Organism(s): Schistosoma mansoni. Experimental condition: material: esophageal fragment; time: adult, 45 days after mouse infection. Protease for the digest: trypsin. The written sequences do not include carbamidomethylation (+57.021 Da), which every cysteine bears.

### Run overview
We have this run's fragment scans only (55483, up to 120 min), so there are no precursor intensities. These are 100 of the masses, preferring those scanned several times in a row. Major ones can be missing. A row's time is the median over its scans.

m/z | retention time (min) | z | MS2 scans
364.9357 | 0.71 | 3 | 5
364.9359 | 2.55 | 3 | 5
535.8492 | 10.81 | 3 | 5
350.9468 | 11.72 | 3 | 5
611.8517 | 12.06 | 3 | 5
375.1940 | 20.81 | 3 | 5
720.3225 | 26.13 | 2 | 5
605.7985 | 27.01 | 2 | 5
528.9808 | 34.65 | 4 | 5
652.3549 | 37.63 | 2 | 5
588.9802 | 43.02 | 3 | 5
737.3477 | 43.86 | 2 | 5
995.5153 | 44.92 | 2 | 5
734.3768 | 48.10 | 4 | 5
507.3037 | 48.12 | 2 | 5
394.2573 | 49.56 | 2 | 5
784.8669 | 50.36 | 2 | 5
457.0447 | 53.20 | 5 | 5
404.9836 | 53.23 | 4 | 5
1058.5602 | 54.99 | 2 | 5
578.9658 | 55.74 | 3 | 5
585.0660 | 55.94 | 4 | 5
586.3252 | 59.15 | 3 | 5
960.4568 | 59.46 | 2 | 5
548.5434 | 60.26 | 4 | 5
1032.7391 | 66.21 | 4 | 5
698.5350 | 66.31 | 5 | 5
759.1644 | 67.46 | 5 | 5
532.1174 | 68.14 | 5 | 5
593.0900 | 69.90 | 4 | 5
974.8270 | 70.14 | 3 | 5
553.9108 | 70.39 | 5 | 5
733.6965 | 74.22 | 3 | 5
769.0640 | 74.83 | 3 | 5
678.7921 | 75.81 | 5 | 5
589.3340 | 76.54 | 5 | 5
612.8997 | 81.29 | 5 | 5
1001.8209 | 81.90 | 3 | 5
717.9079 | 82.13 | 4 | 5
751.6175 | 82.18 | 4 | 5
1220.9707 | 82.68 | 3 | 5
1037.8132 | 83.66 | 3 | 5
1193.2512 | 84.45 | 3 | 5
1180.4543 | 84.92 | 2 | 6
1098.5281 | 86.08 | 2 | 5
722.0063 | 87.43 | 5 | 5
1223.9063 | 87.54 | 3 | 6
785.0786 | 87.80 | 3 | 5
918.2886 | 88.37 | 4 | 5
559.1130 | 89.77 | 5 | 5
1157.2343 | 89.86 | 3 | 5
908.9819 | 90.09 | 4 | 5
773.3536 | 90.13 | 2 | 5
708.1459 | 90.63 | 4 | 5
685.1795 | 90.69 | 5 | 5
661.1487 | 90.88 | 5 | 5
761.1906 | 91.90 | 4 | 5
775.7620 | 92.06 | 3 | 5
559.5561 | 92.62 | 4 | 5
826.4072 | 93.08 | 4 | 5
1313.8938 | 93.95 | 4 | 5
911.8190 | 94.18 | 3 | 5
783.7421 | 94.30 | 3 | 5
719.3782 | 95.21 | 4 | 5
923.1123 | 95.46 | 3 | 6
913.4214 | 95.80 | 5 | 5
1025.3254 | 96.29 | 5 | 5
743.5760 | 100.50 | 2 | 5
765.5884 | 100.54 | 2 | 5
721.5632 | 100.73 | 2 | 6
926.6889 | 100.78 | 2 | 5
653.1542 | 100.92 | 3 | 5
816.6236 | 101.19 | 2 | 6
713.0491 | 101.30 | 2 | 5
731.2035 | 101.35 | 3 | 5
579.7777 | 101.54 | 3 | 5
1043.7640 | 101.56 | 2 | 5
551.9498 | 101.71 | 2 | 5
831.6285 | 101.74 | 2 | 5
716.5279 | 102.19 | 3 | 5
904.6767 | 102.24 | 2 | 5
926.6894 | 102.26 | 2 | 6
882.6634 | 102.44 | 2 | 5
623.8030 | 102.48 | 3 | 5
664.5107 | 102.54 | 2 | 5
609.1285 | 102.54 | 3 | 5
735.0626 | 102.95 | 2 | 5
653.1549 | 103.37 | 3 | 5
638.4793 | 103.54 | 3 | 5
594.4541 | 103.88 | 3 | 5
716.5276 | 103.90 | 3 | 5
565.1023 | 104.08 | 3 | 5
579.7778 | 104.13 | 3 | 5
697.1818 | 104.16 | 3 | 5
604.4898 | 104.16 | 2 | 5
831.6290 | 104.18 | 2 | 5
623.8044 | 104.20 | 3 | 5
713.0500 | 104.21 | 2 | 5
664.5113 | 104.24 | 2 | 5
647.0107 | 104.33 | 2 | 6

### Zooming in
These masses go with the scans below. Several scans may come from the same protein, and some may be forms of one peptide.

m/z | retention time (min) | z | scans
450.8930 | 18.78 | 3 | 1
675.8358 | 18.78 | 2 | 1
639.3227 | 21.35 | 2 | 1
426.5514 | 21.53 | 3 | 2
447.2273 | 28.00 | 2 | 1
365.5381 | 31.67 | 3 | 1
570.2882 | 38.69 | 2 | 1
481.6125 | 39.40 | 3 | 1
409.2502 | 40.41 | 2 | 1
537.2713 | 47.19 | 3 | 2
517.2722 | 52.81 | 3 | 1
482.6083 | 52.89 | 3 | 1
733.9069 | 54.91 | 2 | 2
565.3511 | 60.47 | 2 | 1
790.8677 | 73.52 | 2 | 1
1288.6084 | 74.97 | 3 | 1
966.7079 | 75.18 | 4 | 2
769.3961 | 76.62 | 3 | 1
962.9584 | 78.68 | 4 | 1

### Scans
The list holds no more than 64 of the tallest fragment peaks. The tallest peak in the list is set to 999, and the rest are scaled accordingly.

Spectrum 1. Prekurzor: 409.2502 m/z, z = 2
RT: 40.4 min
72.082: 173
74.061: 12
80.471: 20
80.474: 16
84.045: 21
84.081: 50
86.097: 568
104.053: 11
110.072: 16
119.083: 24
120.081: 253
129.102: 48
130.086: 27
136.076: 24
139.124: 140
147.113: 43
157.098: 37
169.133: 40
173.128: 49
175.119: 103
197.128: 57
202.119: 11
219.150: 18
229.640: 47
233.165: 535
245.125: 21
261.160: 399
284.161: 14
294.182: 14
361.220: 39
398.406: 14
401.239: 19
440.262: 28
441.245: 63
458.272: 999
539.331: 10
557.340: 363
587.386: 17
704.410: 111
Call: LFVPVSR, near certain
Protein: B41 domain-containing protein (A0A3Q0KHF0)
Fragment matches:
ion	m/z
y1	175.12
y3	361.22
y4	458.27
y4²⁺	229.64
y5	557.34
y6	704.41
b2	261.16
y2-NH3	245.13
y4-H2O	440.26
y4-NH3	441.25
y5-H2O	539.33
a2	233.17
int VP-CO	169.13
int VP	197.13
int PVS	284.16
V immonium	72.08
L/I immonium	86.10
F immonium	120.08

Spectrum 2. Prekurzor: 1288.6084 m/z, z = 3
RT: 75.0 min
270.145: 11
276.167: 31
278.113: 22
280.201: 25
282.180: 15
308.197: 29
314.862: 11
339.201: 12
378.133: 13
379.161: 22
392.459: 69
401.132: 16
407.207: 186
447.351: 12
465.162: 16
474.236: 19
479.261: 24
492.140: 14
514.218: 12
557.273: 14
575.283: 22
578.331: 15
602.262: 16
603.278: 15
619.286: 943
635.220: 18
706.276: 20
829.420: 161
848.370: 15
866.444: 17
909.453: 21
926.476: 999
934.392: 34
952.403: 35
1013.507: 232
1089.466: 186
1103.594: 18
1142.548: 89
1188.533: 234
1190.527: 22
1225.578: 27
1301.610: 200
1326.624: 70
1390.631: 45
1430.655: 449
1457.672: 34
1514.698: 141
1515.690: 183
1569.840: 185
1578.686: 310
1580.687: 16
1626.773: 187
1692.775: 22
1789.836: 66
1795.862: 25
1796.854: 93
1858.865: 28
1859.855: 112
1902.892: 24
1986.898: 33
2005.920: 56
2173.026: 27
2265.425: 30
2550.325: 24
Call: DTDCITFVHVIEPVYNTPAIGMTM[+15.9949]ESPPIPDMTR, near certain
Protein: Putative universal stress protein (G4VIW9)
Fragment matches:
ion	m/z
y2	276.17
y3	407.21
y5	619.29
y7	829.42
y8	926.48
y9	1013.51
y10	1142.55
y12	1390.63
y14	1578.69
y17	1859.86
b4	492.14
b6	706.28
b8	952.40
b9	1089.47
b10	1188.53
b11	1301.61
b12	1430.66
b14	1626.77
b15	1789.84
b19	2173.03
y5-NH3	602.26
y8-NH3	909.45
y11-CH4SO	1225.58
y13-CH4SO	1457.67
y14-CH4SO	1514.70
y17-CH4SO	1795.86
b8-H2O	934.39
b17-H2O	1986.90
int TPA	270.15
int YN	278.11
int PAI	282.18
int PPI	308.20
int PAIG	339.20
int TM[+15.9949]E	378.13
int YNT	379.16
int TM[+15.9949]ES	465.16
int PVYN	474.24
int HVIE	479.26
int PVYNT	575.28
y14-CH4SO isotope	1515.69

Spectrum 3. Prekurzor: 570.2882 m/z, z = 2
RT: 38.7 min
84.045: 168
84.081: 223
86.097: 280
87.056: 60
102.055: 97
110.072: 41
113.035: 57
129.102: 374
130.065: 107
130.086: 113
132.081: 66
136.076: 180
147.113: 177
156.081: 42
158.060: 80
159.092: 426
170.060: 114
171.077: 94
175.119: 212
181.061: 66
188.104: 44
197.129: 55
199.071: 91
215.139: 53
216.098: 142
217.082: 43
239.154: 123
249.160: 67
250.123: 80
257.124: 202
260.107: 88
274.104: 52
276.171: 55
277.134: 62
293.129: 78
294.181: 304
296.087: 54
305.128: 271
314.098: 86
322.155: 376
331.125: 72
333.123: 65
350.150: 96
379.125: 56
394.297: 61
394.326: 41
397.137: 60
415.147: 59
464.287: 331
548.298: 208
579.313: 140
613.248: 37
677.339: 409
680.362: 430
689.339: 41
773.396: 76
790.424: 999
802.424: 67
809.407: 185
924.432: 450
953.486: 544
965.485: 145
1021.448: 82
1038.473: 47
Call: WYLENMKR, near certain
Protein: Putative universal stress protein (G4VIW9)
Fragment matches:
ion	m/z
y1	175.12
y4	548.30
y5	677.34
y6	790.42
y7	953.49
b2	350.15
y6-NH3	773.40
a2	322.16
E-H2O immonium	84.05
K-NH3 immonium	84.08
L/I immonium	86.10
N immonium	87.06
E immonium	102.06
Y immonium	136.08
W immonium	159.09
Probably co-isolated: TNDETDGLFK, 2+, precursor 570.26. Ions: y1 147.11, b2 216.10, y2 294.18, b3 331.13, y4 464.29, y5 579.31, y6 680.36, y7 809.41, y8 924.43, y9 1038.47

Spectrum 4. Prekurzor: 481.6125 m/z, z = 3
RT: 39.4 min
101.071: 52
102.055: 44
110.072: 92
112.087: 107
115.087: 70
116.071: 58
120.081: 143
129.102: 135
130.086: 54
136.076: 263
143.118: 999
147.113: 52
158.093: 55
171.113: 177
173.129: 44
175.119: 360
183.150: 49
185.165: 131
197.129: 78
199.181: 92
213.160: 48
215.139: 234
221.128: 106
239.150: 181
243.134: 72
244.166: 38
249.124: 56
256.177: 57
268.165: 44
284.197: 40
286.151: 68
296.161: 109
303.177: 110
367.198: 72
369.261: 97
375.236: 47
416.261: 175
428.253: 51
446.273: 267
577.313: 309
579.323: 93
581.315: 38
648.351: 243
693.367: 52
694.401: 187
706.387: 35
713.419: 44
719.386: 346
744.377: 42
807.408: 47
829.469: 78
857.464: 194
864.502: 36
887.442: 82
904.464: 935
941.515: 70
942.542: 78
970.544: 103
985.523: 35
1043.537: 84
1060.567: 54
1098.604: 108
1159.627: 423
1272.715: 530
Call: GLIVRPNNYIQR, near certain
Protein: B41 domain-containing protein (A0A3Q0KHF0)
Fragment matches:
ion	m/z
y1	175.12
y2	303.18
y3	416.26
y4	579.32
y5	693.37
y6	807.41
y7	904.46
y8	1060.57
y9	1159.63
y10	1272.72
b2	171.11
b3	284.20
b8	864.50
y1-NH3	158.09
y2-NH3	286.15
y7-NH3	887.44
y8-NH3	1043.54
a2	143.12
int IV-CO	185.17
int IV	213.16
int VR	256.18
int IVR	369.26
Q immonium	101.07
R-NH3 immonium	112.09
Y immonium	136.08
Probably co-isolated: ELAAMAISR, 2+, precursor 481.26. Ions: b2 243.13, y3 375.24, y4 446.27, y5 577.31, y6 648.35, y7 719.39

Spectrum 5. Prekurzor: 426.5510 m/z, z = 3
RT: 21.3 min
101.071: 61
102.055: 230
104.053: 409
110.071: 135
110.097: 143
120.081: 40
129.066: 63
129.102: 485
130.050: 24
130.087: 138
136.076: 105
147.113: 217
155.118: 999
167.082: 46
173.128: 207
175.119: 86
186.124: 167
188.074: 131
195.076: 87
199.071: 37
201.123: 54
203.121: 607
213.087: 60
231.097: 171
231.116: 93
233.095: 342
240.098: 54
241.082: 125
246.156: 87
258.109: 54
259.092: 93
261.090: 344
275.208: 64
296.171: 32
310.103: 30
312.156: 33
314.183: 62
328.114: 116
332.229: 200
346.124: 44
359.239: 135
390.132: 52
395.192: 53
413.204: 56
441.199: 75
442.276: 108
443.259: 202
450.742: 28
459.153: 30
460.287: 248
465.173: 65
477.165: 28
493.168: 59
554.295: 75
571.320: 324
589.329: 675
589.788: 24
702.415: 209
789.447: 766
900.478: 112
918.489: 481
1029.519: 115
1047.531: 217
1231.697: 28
Call: VMEESIEQGKK, near certain
Protein: Putative universal stress protein (G4VIW9)
Fragment matches:
ion	m/z
y1	147.11
y2	275.21
y3	332.23
y4	460.29
y5	589.33
y6	702.42
y7	789.45
y8	918.49
y9	1047.53
y10²⁺	589.79
b2	231.12
y1-H2O	129.10
y1-NH3	130.09
y4-H2O	442.28
y4-NH3	443.26
y5-H2O	571.32
y8-H2O	900.48
y8-H2O²⁺	450.74
y9-H2O	1029.52
a2	203.12
int SI-CO	173.13
int GK	186.12
int SI	201.12
int EE-CO	231.10
int ME-CO	233.10
int EQ-H2O	240.10
int EE-H2O	241.08
int EQ	258.11
int EE	259.09
int ME	261.09
int QGK	314.18
int EES-H2O	328.11
int EES	346.12
int MEE	390.13
int MEES	477.17
Q immonium	101.07
E immonium	102.06
M immonium	104.05

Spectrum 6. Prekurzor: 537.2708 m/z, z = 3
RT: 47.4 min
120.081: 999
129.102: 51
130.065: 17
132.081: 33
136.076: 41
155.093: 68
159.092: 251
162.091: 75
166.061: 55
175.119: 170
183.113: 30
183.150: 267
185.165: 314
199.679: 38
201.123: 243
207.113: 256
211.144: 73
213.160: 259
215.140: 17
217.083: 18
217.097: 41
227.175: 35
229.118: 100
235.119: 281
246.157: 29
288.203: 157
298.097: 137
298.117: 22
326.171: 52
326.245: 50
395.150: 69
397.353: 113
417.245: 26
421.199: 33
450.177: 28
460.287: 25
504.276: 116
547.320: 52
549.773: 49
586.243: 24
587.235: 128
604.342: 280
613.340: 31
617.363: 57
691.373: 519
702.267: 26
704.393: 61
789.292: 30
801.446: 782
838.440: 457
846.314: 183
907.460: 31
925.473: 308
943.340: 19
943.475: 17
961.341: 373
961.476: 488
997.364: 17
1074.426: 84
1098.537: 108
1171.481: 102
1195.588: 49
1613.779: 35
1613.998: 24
Call: VILIPIDGSDHCDR, near certain
Protein: Putative universal stress protein (G4VIW9)
Fragment matches:
ion	m/z
y1	175.12
y3	450.18
y4	587.24
y5	702.27
y6	789.29
y6²⁺	395.15
y7	846.31
y8	961.34
y9	1074.43
y10	1171.48
y10²⁺	586.24
b2	213.16
b3	326.25
y8-H2O	943.34
a2	185.17
int PID	326.17
Probably co-isolated: VEWPHCPSISEIR, 3+, precursor 537.27. Ions: b2 229.12, y2 288.20, y3 417.25, y4 504.28, y5 617.36, y6 704.39, y7 801.45, y8 961.48, y9 1098.54, y10 1195.59

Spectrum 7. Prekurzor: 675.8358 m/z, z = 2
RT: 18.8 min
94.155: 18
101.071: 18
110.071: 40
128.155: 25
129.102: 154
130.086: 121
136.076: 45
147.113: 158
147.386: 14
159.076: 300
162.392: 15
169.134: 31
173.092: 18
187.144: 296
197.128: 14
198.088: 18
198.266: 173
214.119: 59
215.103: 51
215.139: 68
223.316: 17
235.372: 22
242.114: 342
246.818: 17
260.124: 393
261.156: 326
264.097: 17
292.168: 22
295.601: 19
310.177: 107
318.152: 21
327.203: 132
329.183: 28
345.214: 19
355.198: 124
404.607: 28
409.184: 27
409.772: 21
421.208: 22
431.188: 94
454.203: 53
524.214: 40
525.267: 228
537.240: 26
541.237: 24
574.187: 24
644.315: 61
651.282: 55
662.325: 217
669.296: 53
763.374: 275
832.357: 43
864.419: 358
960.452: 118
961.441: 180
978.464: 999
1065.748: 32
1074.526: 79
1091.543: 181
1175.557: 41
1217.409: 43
Call: SATINTTHSQYK, near certain
Protein: B41 domain-containing protein (A0A3Q0KHF0)
Fragment matches:
ion	m/z
y1	147.11
y2	310.18
y4	525.27
y5	662.33
y6	763.37
y7	864.42
y8	978.46
y9	1091.54
b2	159.08
b3	260.12
y1-H2O	129.10
y1-NH3	130.09
y2-H2O	292.17
y3-NH3	421.21
y5-H2O	644.32
y8-H2O	960.45
y8-NH3	961.44
y9-NH3	1074.53
b3-H2O	242.11
b4-H2O	355.20
int AT	173.09
int TI-CO	187.14
int TI-H2O	197.13
int TI	215.14
int TIN	329.18
int NTTH	454.20
Q immonium	101.07
H immonium	110.07
Y immonium	136.08

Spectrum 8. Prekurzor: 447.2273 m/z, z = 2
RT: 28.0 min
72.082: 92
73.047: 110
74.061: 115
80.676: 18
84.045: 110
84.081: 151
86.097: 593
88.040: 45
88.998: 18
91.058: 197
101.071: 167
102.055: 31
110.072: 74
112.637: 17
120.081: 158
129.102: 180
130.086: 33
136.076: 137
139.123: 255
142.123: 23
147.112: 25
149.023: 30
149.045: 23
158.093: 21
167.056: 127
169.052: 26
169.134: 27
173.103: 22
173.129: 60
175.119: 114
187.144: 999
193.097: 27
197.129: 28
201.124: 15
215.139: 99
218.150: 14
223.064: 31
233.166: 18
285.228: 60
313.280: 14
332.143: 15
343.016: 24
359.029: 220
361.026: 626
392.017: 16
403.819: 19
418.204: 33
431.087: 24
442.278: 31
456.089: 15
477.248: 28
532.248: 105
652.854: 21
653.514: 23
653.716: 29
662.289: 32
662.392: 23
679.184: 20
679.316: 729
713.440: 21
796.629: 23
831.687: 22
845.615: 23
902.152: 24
Call: TIFNNER, very likely
Protein: B41 domain-containing protein (A0A3Q0KHF0)
Fragment matches:
ion	m/z
y1	175.12
y3	418.20
y4	532.25
y5	679.32
b2	215.14
y1-NH3	158.09
y5-NH3	662.29
b2-H2O	197.13
a1	74.06
a2	187.14
E-H2O immonium	84.05
L/I immonium	86.10
E immonium	102.06
F immonium	120.08

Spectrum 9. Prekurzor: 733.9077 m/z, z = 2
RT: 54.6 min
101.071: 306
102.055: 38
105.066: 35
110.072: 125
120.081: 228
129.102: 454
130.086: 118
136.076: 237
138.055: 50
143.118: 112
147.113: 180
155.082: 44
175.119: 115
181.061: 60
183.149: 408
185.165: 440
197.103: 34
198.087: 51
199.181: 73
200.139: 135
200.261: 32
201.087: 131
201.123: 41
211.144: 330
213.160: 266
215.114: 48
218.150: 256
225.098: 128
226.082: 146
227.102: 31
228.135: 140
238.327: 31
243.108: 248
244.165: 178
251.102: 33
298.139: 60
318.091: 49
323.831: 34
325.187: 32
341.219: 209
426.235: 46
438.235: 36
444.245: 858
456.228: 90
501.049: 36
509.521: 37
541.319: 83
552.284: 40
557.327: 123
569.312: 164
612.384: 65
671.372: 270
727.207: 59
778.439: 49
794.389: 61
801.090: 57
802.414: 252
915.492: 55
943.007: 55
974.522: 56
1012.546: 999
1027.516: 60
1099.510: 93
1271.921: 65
Call: IVQNPLMNLPEAK, near certain
Protein: Tryptophan hydroxylase (TPH, O96370)
Fragment matches:
ion	m/z
y1	147.11
y2	218.15
y4	444.25
y5	557.33
y6	671.37
y7	802.41
y8	915.49
y9	1012.55
b2	213.16
b3	341.22
y1-H2O	129.10
y1-NH3	130.09
y2-H2O	200.14
y2-NH3	201.12
y4-H2O	426.24
b4-NH3	438.24
a2	185.17
int PL-CO	183.15
int EA	201.09
int PL	211.14
int QN-CO	215.11
int PE	227.10
int VQ	228.14
int QN	243.11
int PEA	298.14
int NPL	325.19
int NPLM	456.23
int PLMNL	569.31
Q immonium	101.07
E immonium	102.06

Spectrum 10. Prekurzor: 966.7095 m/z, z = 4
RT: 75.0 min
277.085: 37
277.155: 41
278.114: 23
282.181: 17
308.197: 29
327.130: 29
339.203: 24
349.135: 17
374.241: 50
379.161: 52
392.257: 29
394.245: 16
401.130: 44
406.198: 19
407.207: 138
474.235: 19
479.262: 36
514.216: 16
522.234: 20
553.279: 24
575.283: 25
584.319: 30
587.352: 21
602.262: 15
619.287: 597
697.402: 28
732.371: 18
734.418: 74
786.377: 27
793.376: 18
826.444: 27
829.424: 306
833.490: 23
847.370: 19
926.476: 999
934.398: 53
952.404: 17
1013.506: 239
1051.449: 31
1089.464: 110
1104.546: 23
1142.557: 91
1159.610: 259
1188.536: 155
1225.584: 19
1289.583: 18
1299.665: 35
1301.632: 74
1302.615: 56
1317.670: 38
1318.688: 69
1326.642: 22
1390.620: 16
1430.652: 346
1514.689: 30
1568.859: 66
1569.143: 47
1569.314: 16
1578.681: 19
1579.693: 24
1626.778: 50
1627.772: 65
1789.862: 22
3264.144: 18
The same neutral mass as scan 2, in a different charge state and at about the same time. Recurring here: that scan's y3, y5, y7, y8, y9, y10, y12 and y14.
Call: DTDCITFVHVIEPVYNTPAIGMTM[+15.9949]ESPPIPDMTR, very likely
Protein: Putative universal stress protein (G4VIW9)
Fragment matches:
ion	m/z
y3	407.21
y4	522.23
y5	619.29
y6	732.37
y7	829.42
y8	926.48
y9	1013.51
y10	1142.56
y11	1289.58
y12	1390.62
y14	1578.68
b8	952.40
b9	1089.46
b10	1188.54
b11	1301.63
b12	1430.65
b14	1626.78
b15	1789.86
y5-NH3	602.26
y11-CH4SO	1225.58
y12-CH4SO	1326.64
y14-CH4SO	1514.69
y15-CH4SO	1627.77
b8-H2O	934.40
int M[+15.9949]E	277.09
int YN	278.11
int PAI	282.18
int PPI	308.20
int PAIG	339.20
int YNT	379.16
int PVYN	474.24
int HVIE	479.26
int PVYNT	575.28
y14 isotope	1579.69
Probably co-isolated: YLESSNVEELSSELGTPNDVFNVINK, 3+, precursor 966.47. Ions: b2 277.16, y3 374.24, b3 406.20, y5 587.35, y6 734.42, b7 793.38, y7 833.49, y10 1159.61

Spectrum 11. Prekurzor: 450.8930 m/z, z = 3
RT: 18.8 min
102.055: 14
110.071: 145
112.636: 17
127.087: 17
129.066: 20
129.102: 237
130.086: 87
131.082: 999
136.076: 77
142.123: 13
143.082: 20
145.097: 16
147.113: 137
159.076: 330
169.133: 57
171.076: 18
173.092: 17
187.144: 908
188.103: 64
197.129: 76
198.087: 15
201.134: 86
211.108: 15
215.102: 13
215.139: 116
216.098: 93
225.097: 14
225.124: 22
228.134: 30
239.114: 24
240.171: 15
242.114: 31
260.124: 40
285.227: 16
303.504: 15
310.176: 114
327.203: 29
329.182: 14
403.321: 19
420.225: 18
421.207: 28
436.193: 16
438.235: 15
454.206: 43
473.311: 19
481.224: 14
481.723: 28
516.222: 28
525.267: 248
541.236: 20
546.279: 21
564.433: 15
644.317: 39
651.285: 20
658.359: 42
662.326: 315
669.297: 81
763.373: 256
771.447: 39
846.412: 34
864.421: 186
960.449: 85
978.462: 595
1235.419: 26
Same neutral mass as scan 7, at another charge and at about the same time. The peaks in common include scan 7's b3, y1, y2, y4, y5, y6, y7 and y8.
Call: SATINTTHSQYK, near certain
Protein: B41 domain-containing protein (A0A3Q0KHF0)
Fragment matches:
ion	m/z
y1	147.11
y2	310.18
y3	438.24
y4	525.27
y5	662.33
y6	763.37
y7	864.42
y8	978.46
y9²⁺	546.28
b2	159.08
b3	260.12
y1-H2O	129.10
y1-NH3	130.09
y3-H2O	420.23
y3-NH3	421.21
y3-NH3²⁺	211.11
y5-H2O	644.32
y7-H2O	846.41
y8-H2O	960.45
y8-NH3²⁺	481.22
b3-H2O	242.11
a2	131.08
int AT-CO	145.10
int AT	173.09
int TI-CO	187.14
int NT-CO	188.10
int TI-H2O	197.13
int NT-H2O	198.09
int TI	215.14
int NT	216.10
int HS	225.10
int IN	228.13
int TH	239.11
int TIN	329.18
int NTTH	454.21
int HSQY	516.22
H immonium	110.07
Y immonium	136.08

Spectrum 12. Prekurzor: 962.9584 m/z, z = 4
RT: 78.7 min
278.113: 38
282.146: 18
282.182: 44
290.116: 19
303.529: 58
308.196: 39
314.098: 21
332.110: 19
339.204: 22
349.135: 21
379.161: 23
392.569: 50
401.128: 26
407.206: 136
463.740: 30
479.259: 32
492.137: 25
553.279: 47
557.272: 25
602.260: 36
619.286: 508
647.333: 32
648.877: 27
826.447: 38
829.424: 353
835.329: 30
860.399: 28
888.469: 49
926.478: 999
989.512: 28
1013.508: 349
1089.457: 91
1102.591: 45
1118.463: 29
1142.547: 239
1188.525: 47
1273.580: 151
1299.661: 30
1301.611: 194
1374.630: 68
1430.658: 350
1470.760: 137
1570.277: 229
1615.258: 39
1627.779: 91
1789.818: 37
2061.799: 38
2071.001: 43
Call: DTDCITFVHVIEPVYNTPAIGMTMESPPIPDMTR selected as M+1, very likely
Protein: Putative universal stress protein (G4VIW9)
Fragment matches:
ion	m/z
y3	407.21
y5	619.29
y7	829.42
y8	926.48
y8²⁺	463.74
y9	1013.51
y10	1142.55
y11	1273.58
y12	1374.63
b3	332.11
b4	492.14
b9	1089.46
b10	1188.53
b11	1301.61
b12	1430.66
b15	1789.82
b29²⁺	1615.26
y5-NH3	602.26
b3-H2O	314.10
b7-H2O	835.33
int YN	278.11
int SPP	282.15
int PAI	282.18
int GMT	290.12
int PPI	308.20
int PAIG	339.20
int YNT	379.16
int HVIE	479.26

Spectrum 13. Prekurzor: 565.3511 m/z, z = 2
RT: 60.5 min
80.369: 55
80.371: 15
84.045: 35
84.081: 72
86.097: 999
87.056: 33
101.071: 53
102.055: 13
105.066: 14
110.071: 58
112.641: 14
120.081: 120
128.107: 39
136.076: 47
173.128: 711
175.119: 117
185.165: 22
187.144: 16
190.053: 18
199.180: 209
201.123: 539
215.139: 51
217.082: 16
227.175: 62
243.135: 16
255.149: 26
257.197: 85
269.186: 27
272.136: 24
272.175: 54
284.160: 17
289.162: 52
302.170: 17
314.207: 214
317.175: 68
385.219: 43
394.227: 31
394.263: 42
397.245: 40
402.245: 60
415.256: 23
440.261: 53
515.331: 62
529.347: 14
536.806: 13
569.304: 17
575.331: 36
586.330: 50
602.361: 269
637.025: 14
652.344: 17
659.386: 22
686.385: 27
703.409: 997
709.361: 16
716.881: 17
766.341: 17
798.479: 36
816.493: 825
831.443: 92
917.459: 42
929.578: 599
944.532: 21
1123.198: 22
Call: SIIITSLLNR, near certain
Protein: B41 domain-containing protein (A0A3Q0KHF0)
Fragment matches:
ion	m/z
y1	175.12
y2	289.16
y3	402.25
y4	515.33
y5	602.36
y6	703.41
y7	816.49
y8	929.58
b2	201.12
b3	314.21
y2-NH3	272.14
y3-NH3	385.22
y6-NH3	686.39
y7-H2O	798.48
a2	173.13
int IT-CO	187.14
int II-CO	199.18
int IT	215.14
int II	227.18
int ITS-H2O	284.16
int ITS	302.17
int IITS	415.26
L/I immonium	86.10
N immonium	87.06

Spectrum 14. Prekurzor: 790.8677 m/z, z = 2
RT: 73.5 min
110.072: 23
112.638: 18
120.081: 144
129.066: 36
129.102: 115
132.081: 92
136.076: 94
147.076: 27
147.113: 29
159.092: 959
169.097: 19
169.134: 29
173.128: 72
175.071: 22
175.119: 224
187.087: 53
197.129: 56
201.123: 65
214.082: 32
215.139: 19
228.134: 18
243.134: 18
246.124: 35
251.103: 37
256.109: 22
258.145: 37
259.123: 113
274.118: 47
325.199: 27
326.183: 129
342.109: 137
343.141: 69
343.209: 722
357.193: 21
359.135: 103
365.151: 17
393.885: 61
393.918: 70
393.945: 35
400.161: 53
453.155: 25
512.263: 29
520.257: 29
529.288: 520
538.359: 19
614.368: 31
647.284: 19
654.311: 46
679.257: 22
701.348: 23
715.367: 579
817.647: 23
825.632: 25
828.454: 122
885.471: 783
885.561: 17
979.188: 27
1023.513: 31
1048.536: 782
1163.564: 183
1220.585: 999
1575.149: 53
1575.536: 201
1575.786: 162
Call: SSWGDYGLWWPAR, near certain
Protein: B41 domain-containing protein (A0A3Q0KHF0)
Fragment matches:
ion	m/z
y1	175.12
y3	343.21
y4	529.29
y5	715.37
y6	828.45
y7	885.47
y8	1048.54
y9	1163.56
y10	1220.59
b2	175.07
y3-H2O	325.20
y3-NH3	326.18
y4-NH3	512.26
b3-H2O	343.14
b4-H2O	400.16
a2	147.08
int PA	169.10
int SW-CO	246.12
int SW-H2O	256.11
int SW	274.12
int GLW	357.19
int WGD	359.14
int YGLW	520.26
Y immonium	136.08
W immonium	159.09

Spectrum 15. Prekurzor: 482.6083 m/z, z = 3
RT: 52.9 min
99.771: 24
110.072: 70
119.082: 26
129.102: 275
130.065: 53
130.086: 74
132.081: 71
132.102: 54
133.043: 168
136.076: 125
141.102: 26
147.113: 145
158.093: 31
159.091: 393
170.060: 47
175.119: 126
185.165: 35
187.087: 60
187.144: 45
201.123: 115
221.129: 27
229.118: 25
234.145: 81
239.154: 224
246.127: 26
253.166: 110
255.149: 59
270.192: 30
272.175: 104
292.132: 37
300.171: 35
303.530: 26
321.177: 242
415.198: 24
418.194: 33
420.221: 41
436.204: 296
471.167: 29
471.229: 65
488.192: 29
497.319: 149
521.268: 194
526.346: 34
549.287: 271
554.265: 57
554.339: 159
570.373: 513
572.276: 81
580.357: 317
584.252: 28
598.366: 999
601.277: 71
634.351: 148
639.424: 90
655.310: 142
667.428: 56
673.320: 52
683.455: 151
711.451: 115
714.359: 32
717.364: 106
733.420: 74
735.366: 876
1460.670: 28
Call: IRLNTIWLDSSK, near certain
Protein: B41 domain-containing protein (A0A3Q0KHF0)
Fragment matches:
ion	m/z
y1	147.11
y2	234.15
y3	321.18
y4	436.20
y5	549.29
y6	735.37
b2	270.19
b4	497.32
b5	598.37
b6	711.45
y1-H2O	129.10
y1-NH3	130.09
y4-H2O	418.19
b2-NH3	253.17
b5-H2O	580.36
a5	570.37
a6	683.46
int LD-CO	201.12
int LD	229.12
int IW-CO	272.18
int IW	300.17
int WLD	415.20
W immonium	159.09
Probably co-isolated: CNAAAIIVITTSGR, 3+, precursor 482.93. Ions: y1 175.12, y4 420.22, b5 488.19, y5 521.27, b6 601.28, y6 634.35, b7 714.36, y7 733.42

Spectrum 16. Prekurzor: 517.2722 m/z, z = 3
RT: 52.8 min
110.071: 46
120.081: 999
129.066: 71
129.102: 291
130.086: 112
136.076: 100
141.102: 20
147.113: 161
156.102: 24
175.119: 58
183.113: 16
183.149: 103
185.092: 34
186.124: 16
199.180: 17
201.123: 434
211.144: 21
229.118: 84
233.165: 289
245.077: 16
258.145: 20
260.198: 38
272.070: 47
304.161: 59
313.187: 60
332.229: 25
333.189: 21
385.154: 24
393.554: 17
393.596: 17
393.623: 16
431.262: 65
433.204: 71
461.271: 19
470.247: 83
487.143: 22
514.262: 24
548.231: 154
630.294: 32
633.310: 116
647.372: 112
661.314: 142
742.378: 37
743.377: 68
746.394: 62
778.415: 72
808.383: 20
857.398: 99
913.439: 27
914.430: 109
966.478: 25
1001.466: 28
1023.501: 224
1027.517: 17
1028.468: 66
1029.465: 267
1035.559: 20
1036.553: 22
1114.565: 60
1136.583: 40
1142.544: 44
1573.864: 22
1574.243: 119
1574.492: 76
Call: DISPLGGYLYHTGR selected as M+1, very likely
Protein: B41 domain-containing protein (A0A3Q0KHF0)
Fragment matches:
ion	m/z
y1	175.12
y3	333.19
y4	470.25
y5	633.31
y6	746.39
y8	966.48
y9	1023.50
y10	1136.58
b2	229.12
a2	201.12
H immonium	110.07
Y immonium	136.08

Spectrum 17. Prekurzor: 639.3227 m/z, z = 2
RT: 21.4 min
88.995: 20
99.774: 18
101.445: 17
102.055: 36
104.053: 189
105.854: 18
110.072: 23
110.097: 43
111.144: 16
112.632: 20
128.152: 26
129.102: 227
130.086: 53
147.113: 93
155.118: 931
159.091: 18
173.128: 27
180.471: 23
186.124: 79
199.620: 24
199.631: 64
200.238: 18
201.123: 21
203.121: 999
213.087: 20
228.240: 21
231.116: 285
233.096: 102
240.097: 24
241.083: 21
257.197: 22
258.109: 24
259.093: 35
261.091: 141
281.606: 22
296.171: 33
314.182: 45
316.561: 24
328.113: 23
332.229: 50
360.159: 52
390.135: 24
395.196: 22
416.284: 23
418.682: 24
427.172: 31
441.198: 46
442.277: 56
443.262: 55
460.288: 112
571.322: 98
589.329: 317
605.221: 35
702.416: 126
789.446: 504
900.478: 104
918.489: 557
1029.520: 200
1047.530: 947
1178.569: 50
Same neutral mass as scan 5, in a different charge state and at about the same time. Shared peaks include that scan's y1, y3, y4, y5, y6, y7, y8 and y9.
Call: VMEESIEQGKK, near certain
Protein: Putative universal stress protein (G4VIW9)
Fragment matches:
ion	m/z
y1	147.11
y3	332.23
y4	460.29
y5	589.33
y6	702.42
y7	789.45
y8	918.49
y9	1047.53
y10	1178.57
b2	231.12
b3	360.16
y1-H2O	129.10
y1-NH3	130.09
y2-H2O	257.20
y4-H2O	442.28
y4-NH3	443.26
y5-H2O	571.32
y8-H2O	900.48
y9-H2O	1029.52
a2	203.12
int SI-CO	173.13
int GK	186.12
int SI	201.12
int ME-CO	233.10
int EQ-H2O	240.10
int EE-H2O	241.08
int EQ	258.11
int EE	259.09
int ME	261.09
int QGK	314.18
int MEE	390.14
E immonium	102.06
M immonium	104.05

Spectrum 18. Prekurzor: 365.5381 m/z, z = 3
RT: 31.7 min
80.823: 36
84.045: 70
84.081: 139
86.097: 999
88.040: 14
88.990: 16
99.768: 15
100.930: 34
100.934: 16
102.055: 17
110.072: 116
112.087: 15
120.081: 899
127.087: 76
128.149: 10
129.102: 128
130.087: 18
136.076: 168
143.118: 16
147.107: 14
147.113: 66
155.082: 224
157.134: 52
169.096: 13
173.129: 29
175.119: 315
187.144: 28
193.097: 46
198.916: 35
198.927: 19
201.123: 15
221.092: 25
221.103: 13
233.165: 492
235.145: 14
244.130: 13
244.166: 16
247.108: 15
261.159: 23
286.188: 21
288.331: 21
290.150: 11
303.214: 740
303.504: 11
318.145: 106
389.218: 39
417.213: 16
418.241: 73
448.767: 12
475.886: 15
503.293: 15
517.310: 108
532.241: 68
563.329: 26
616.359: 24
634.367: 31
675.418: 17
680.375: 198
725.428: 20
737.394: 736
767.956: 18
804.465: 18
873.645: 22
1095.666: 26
Call: FIPGYVDKR, near certain
Protein: B41 domain-containing protein (A0A3Q0KHF0)
Fragment matches:
ion	m/z
y1	175.12
y2	303.21
y3	418.24
y4	517.31
y5	680.38
y6	737.39
b2	261.16
y2-NH3	286.19
a2	233.17
int PG-CO	127.09
int PG	155.08
int GY-CO	193.10
int GY	221.09
int DK	244.13
int PGY	318.15
int PGYV	417.21
int PGYVD	532.24
K-NH3 immonium	84.08
L/I immonium	86.10
D immonium	88.04
R-NH3 immonium	112.09
F immonium	120.08
Y immonium	136.08

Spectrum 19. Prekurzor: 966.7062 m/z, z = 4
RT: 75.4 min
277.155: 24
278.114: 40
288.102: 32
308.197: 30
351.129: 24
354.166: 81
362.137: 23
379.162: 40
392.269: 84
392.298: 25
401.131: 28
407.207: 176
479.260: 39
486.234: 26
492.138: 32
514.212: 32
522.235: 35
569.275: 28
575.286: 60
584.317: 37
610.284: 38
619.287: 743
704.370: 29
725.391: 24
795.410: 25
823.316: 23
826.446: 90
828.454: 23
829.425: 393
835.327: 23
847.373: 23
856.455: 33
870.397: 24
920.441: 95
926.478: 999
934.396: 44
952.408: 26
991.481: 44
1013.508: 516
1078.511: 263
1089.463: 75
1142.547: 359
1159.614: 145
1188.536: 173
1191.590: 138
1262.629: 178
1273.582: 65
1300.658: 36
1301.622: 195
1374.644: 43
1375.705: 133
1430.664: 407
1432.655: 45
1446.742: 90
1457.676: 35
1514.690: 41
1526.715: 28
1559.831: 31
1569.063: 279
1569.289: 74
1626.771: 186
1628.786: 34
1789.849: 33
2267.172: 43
Same neutral mass as scan 2, in a different charge state and at about the same time. A modification may sit on another residue here, which would move the fragments between the two sites. Recurring here: scan 2's b14, b15, y3, y5, y7, y8, y9 and y10.
Call: DTDCITFVHVIEPVYNTPAIGM[+15.9949]TMESPPIPDMTR, near certain
Protein: Putative universal stress protein (G4VIW9)
Fragment matches:
ion	m/z
y3	407.21
y4	522.24
y5	619.29
y7	829.43
y8	926.48
y9	1013.51
y10	1142.55
y11	1273.58
y12	1374.64
b4	492.14
b8	952.41
b9	1089.46
b10	1188.54
b11	1301.62
b12	1430.66
b14	1626.77
b15	1789.85
y13-CH4SO	1457.68
y14-CH4SO	1514.69
b7-H2O	835.33
b8-H2O	934.40
b19-NH3²⁺	1078.51
int YN	278.11
int PPI	308.20
int TME	362.14
int YNT	379.16
int HVIE	479.26
int PAIGM[+15.9949]	486.23
int PVYNT	575.29

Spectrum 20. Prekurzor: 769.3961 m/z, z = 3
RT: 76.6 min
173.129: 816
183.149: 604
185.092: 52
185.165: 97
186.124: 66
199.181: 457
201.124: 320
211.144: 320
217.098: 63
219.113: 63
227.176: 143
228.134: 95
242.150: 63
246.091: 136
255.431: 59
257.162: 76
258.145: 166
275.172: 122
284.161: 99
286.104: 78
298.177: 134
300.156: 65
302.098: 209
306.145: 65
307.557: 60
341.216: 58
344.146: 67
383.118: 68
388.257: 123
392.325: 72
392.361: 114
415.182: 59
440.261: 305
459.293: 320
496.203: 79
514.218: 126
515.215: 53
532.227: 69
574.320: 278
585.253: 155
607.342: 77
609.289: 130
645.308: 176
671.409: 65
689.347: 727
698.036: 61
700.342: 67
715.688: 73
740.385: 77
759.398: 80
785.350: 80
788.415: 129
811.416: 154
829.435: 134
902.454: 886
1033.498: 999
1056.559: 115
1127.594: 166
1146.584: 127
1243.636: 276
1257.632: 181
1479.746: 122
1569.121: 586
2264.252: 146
Call: ILDDSTLAFSPIMNVDDALQK, very likely
Protein: B41 domain-containing protein (A0A3Q0KHF0)
Fragment matches:
ion	m/z
y2	275.17
y3	388.26
y4	459.29
y5	574.32
y6	689.35
y7	788.42
y8	902.45
y9	1033.50
y10	1146.58
y11	1243.64
b2	227.18
b6	645.31
b8	829.44
y2-H2O	257.16
y2-NH3	258.15
b7-H2O	740.39
b8-H2O	811.42
a2	199.18
int PI-CO	183.15
int SP	185.09
int PI	211.14
int AF	219.11
int LQ	242.15
int MN	246.09
int SPI	298.18
int DAL	300.16
int DDA	302.10
int AFS	306.15
int LDD	344.15
int DDAL	415.18

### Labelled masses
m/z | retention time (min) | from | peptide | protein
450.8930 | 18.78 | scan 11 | SATINTTHSQYK | B41 domain-containing protein (A0A3Q0KHF0)
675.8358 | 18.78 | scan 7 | SATINTTHSQYK | B41 domain-containing protein (A0A3Q0KHF0)
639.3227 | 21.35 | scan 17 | VMEESIEQGKK | Putative universal stress protein (G4VIW9)
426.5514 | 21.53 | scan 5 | VMEESIEQGKK | Putative universal stress protein (G4VIW9)
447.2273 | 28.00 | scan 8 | TIFNNER | B41 domain-containing protein (A0A3Q0KHF0)
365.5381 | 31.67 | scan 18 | FIPGYVDKR | B41 domain-containing protein (A0A3Q0KHF0)
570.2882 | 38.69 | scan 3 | WYLENMKR | Putative universal stress protein (G4VIW9)
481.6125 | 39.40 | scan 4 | GLIVRPNNYIQR | B41 domain-containing protein (A0A3Q0KHF0)
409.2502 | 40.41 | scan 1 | LFVPVSR | B41 domain-containing protein (A0A3Q0KHF0)
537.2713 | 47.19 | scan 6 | VILIPIDGSDHCDR | Putative universal stress protein (G4VIW9)
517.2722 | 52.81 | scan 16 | DISPLGGYLYHTGR selected as M+1 | B41 domain-containing protein (A0A3Q0KHF0)
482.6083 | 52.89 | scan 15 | IRLNTIWLDSSK | B41 domain-containing protein (A0A3Q0KHF0)
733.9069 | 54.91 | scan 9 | IVQNPLMNLPEAK | TPH
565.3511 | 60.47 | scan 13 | SIIITSLLNR | B41 domain-containing protein (A0A3Q0KHF0)
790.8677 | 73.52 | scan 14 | SSWGDYGLWWPAR | B41 domain-containing protein (A0A3Q0KHF0)
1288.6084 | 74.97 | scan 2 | DTDCITFVHVIEPVYNTPAIGMTM[+15.9949]ESPPIPDMTR | Putative universal stress protein (G4VIW9)
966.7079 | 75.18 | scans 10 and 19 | DTDCITFVHVIEPVYNTPAIGM[+15.9949]TMESPPIPDMTR | Putative universal stress protein (G4VIW9)
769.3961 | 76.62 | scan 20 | ILDDSTLAFSPIMNVDDALQK | B41 domain-containing protein (A0A3Q0KHF0)
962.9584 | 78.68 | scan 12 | DTDCITFVHVIEPVYNTPAIGMTMESPPIPDMTR selected as M+1 | Putative universal stress protein (G4VIW9)

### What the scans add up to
- Scans 1, 4, 7, 8, 11, 13, 14, 15, 16, 18 and 20: 10 peptides of B41 domain-containing protein (A0A3Q0KHF0). These scans cover residues 68-80, 167-175, 191-202, 284-328, 494-507, 673-679 and 820-836 of its 1142 residues.
- Scans 2, 3, 5, 6, 10, 12, 17 and 19: 4 peptides of Putative universal stress protein (G4VIW9). These scans cover residues 10-23 and 27-79 of its 160 residues.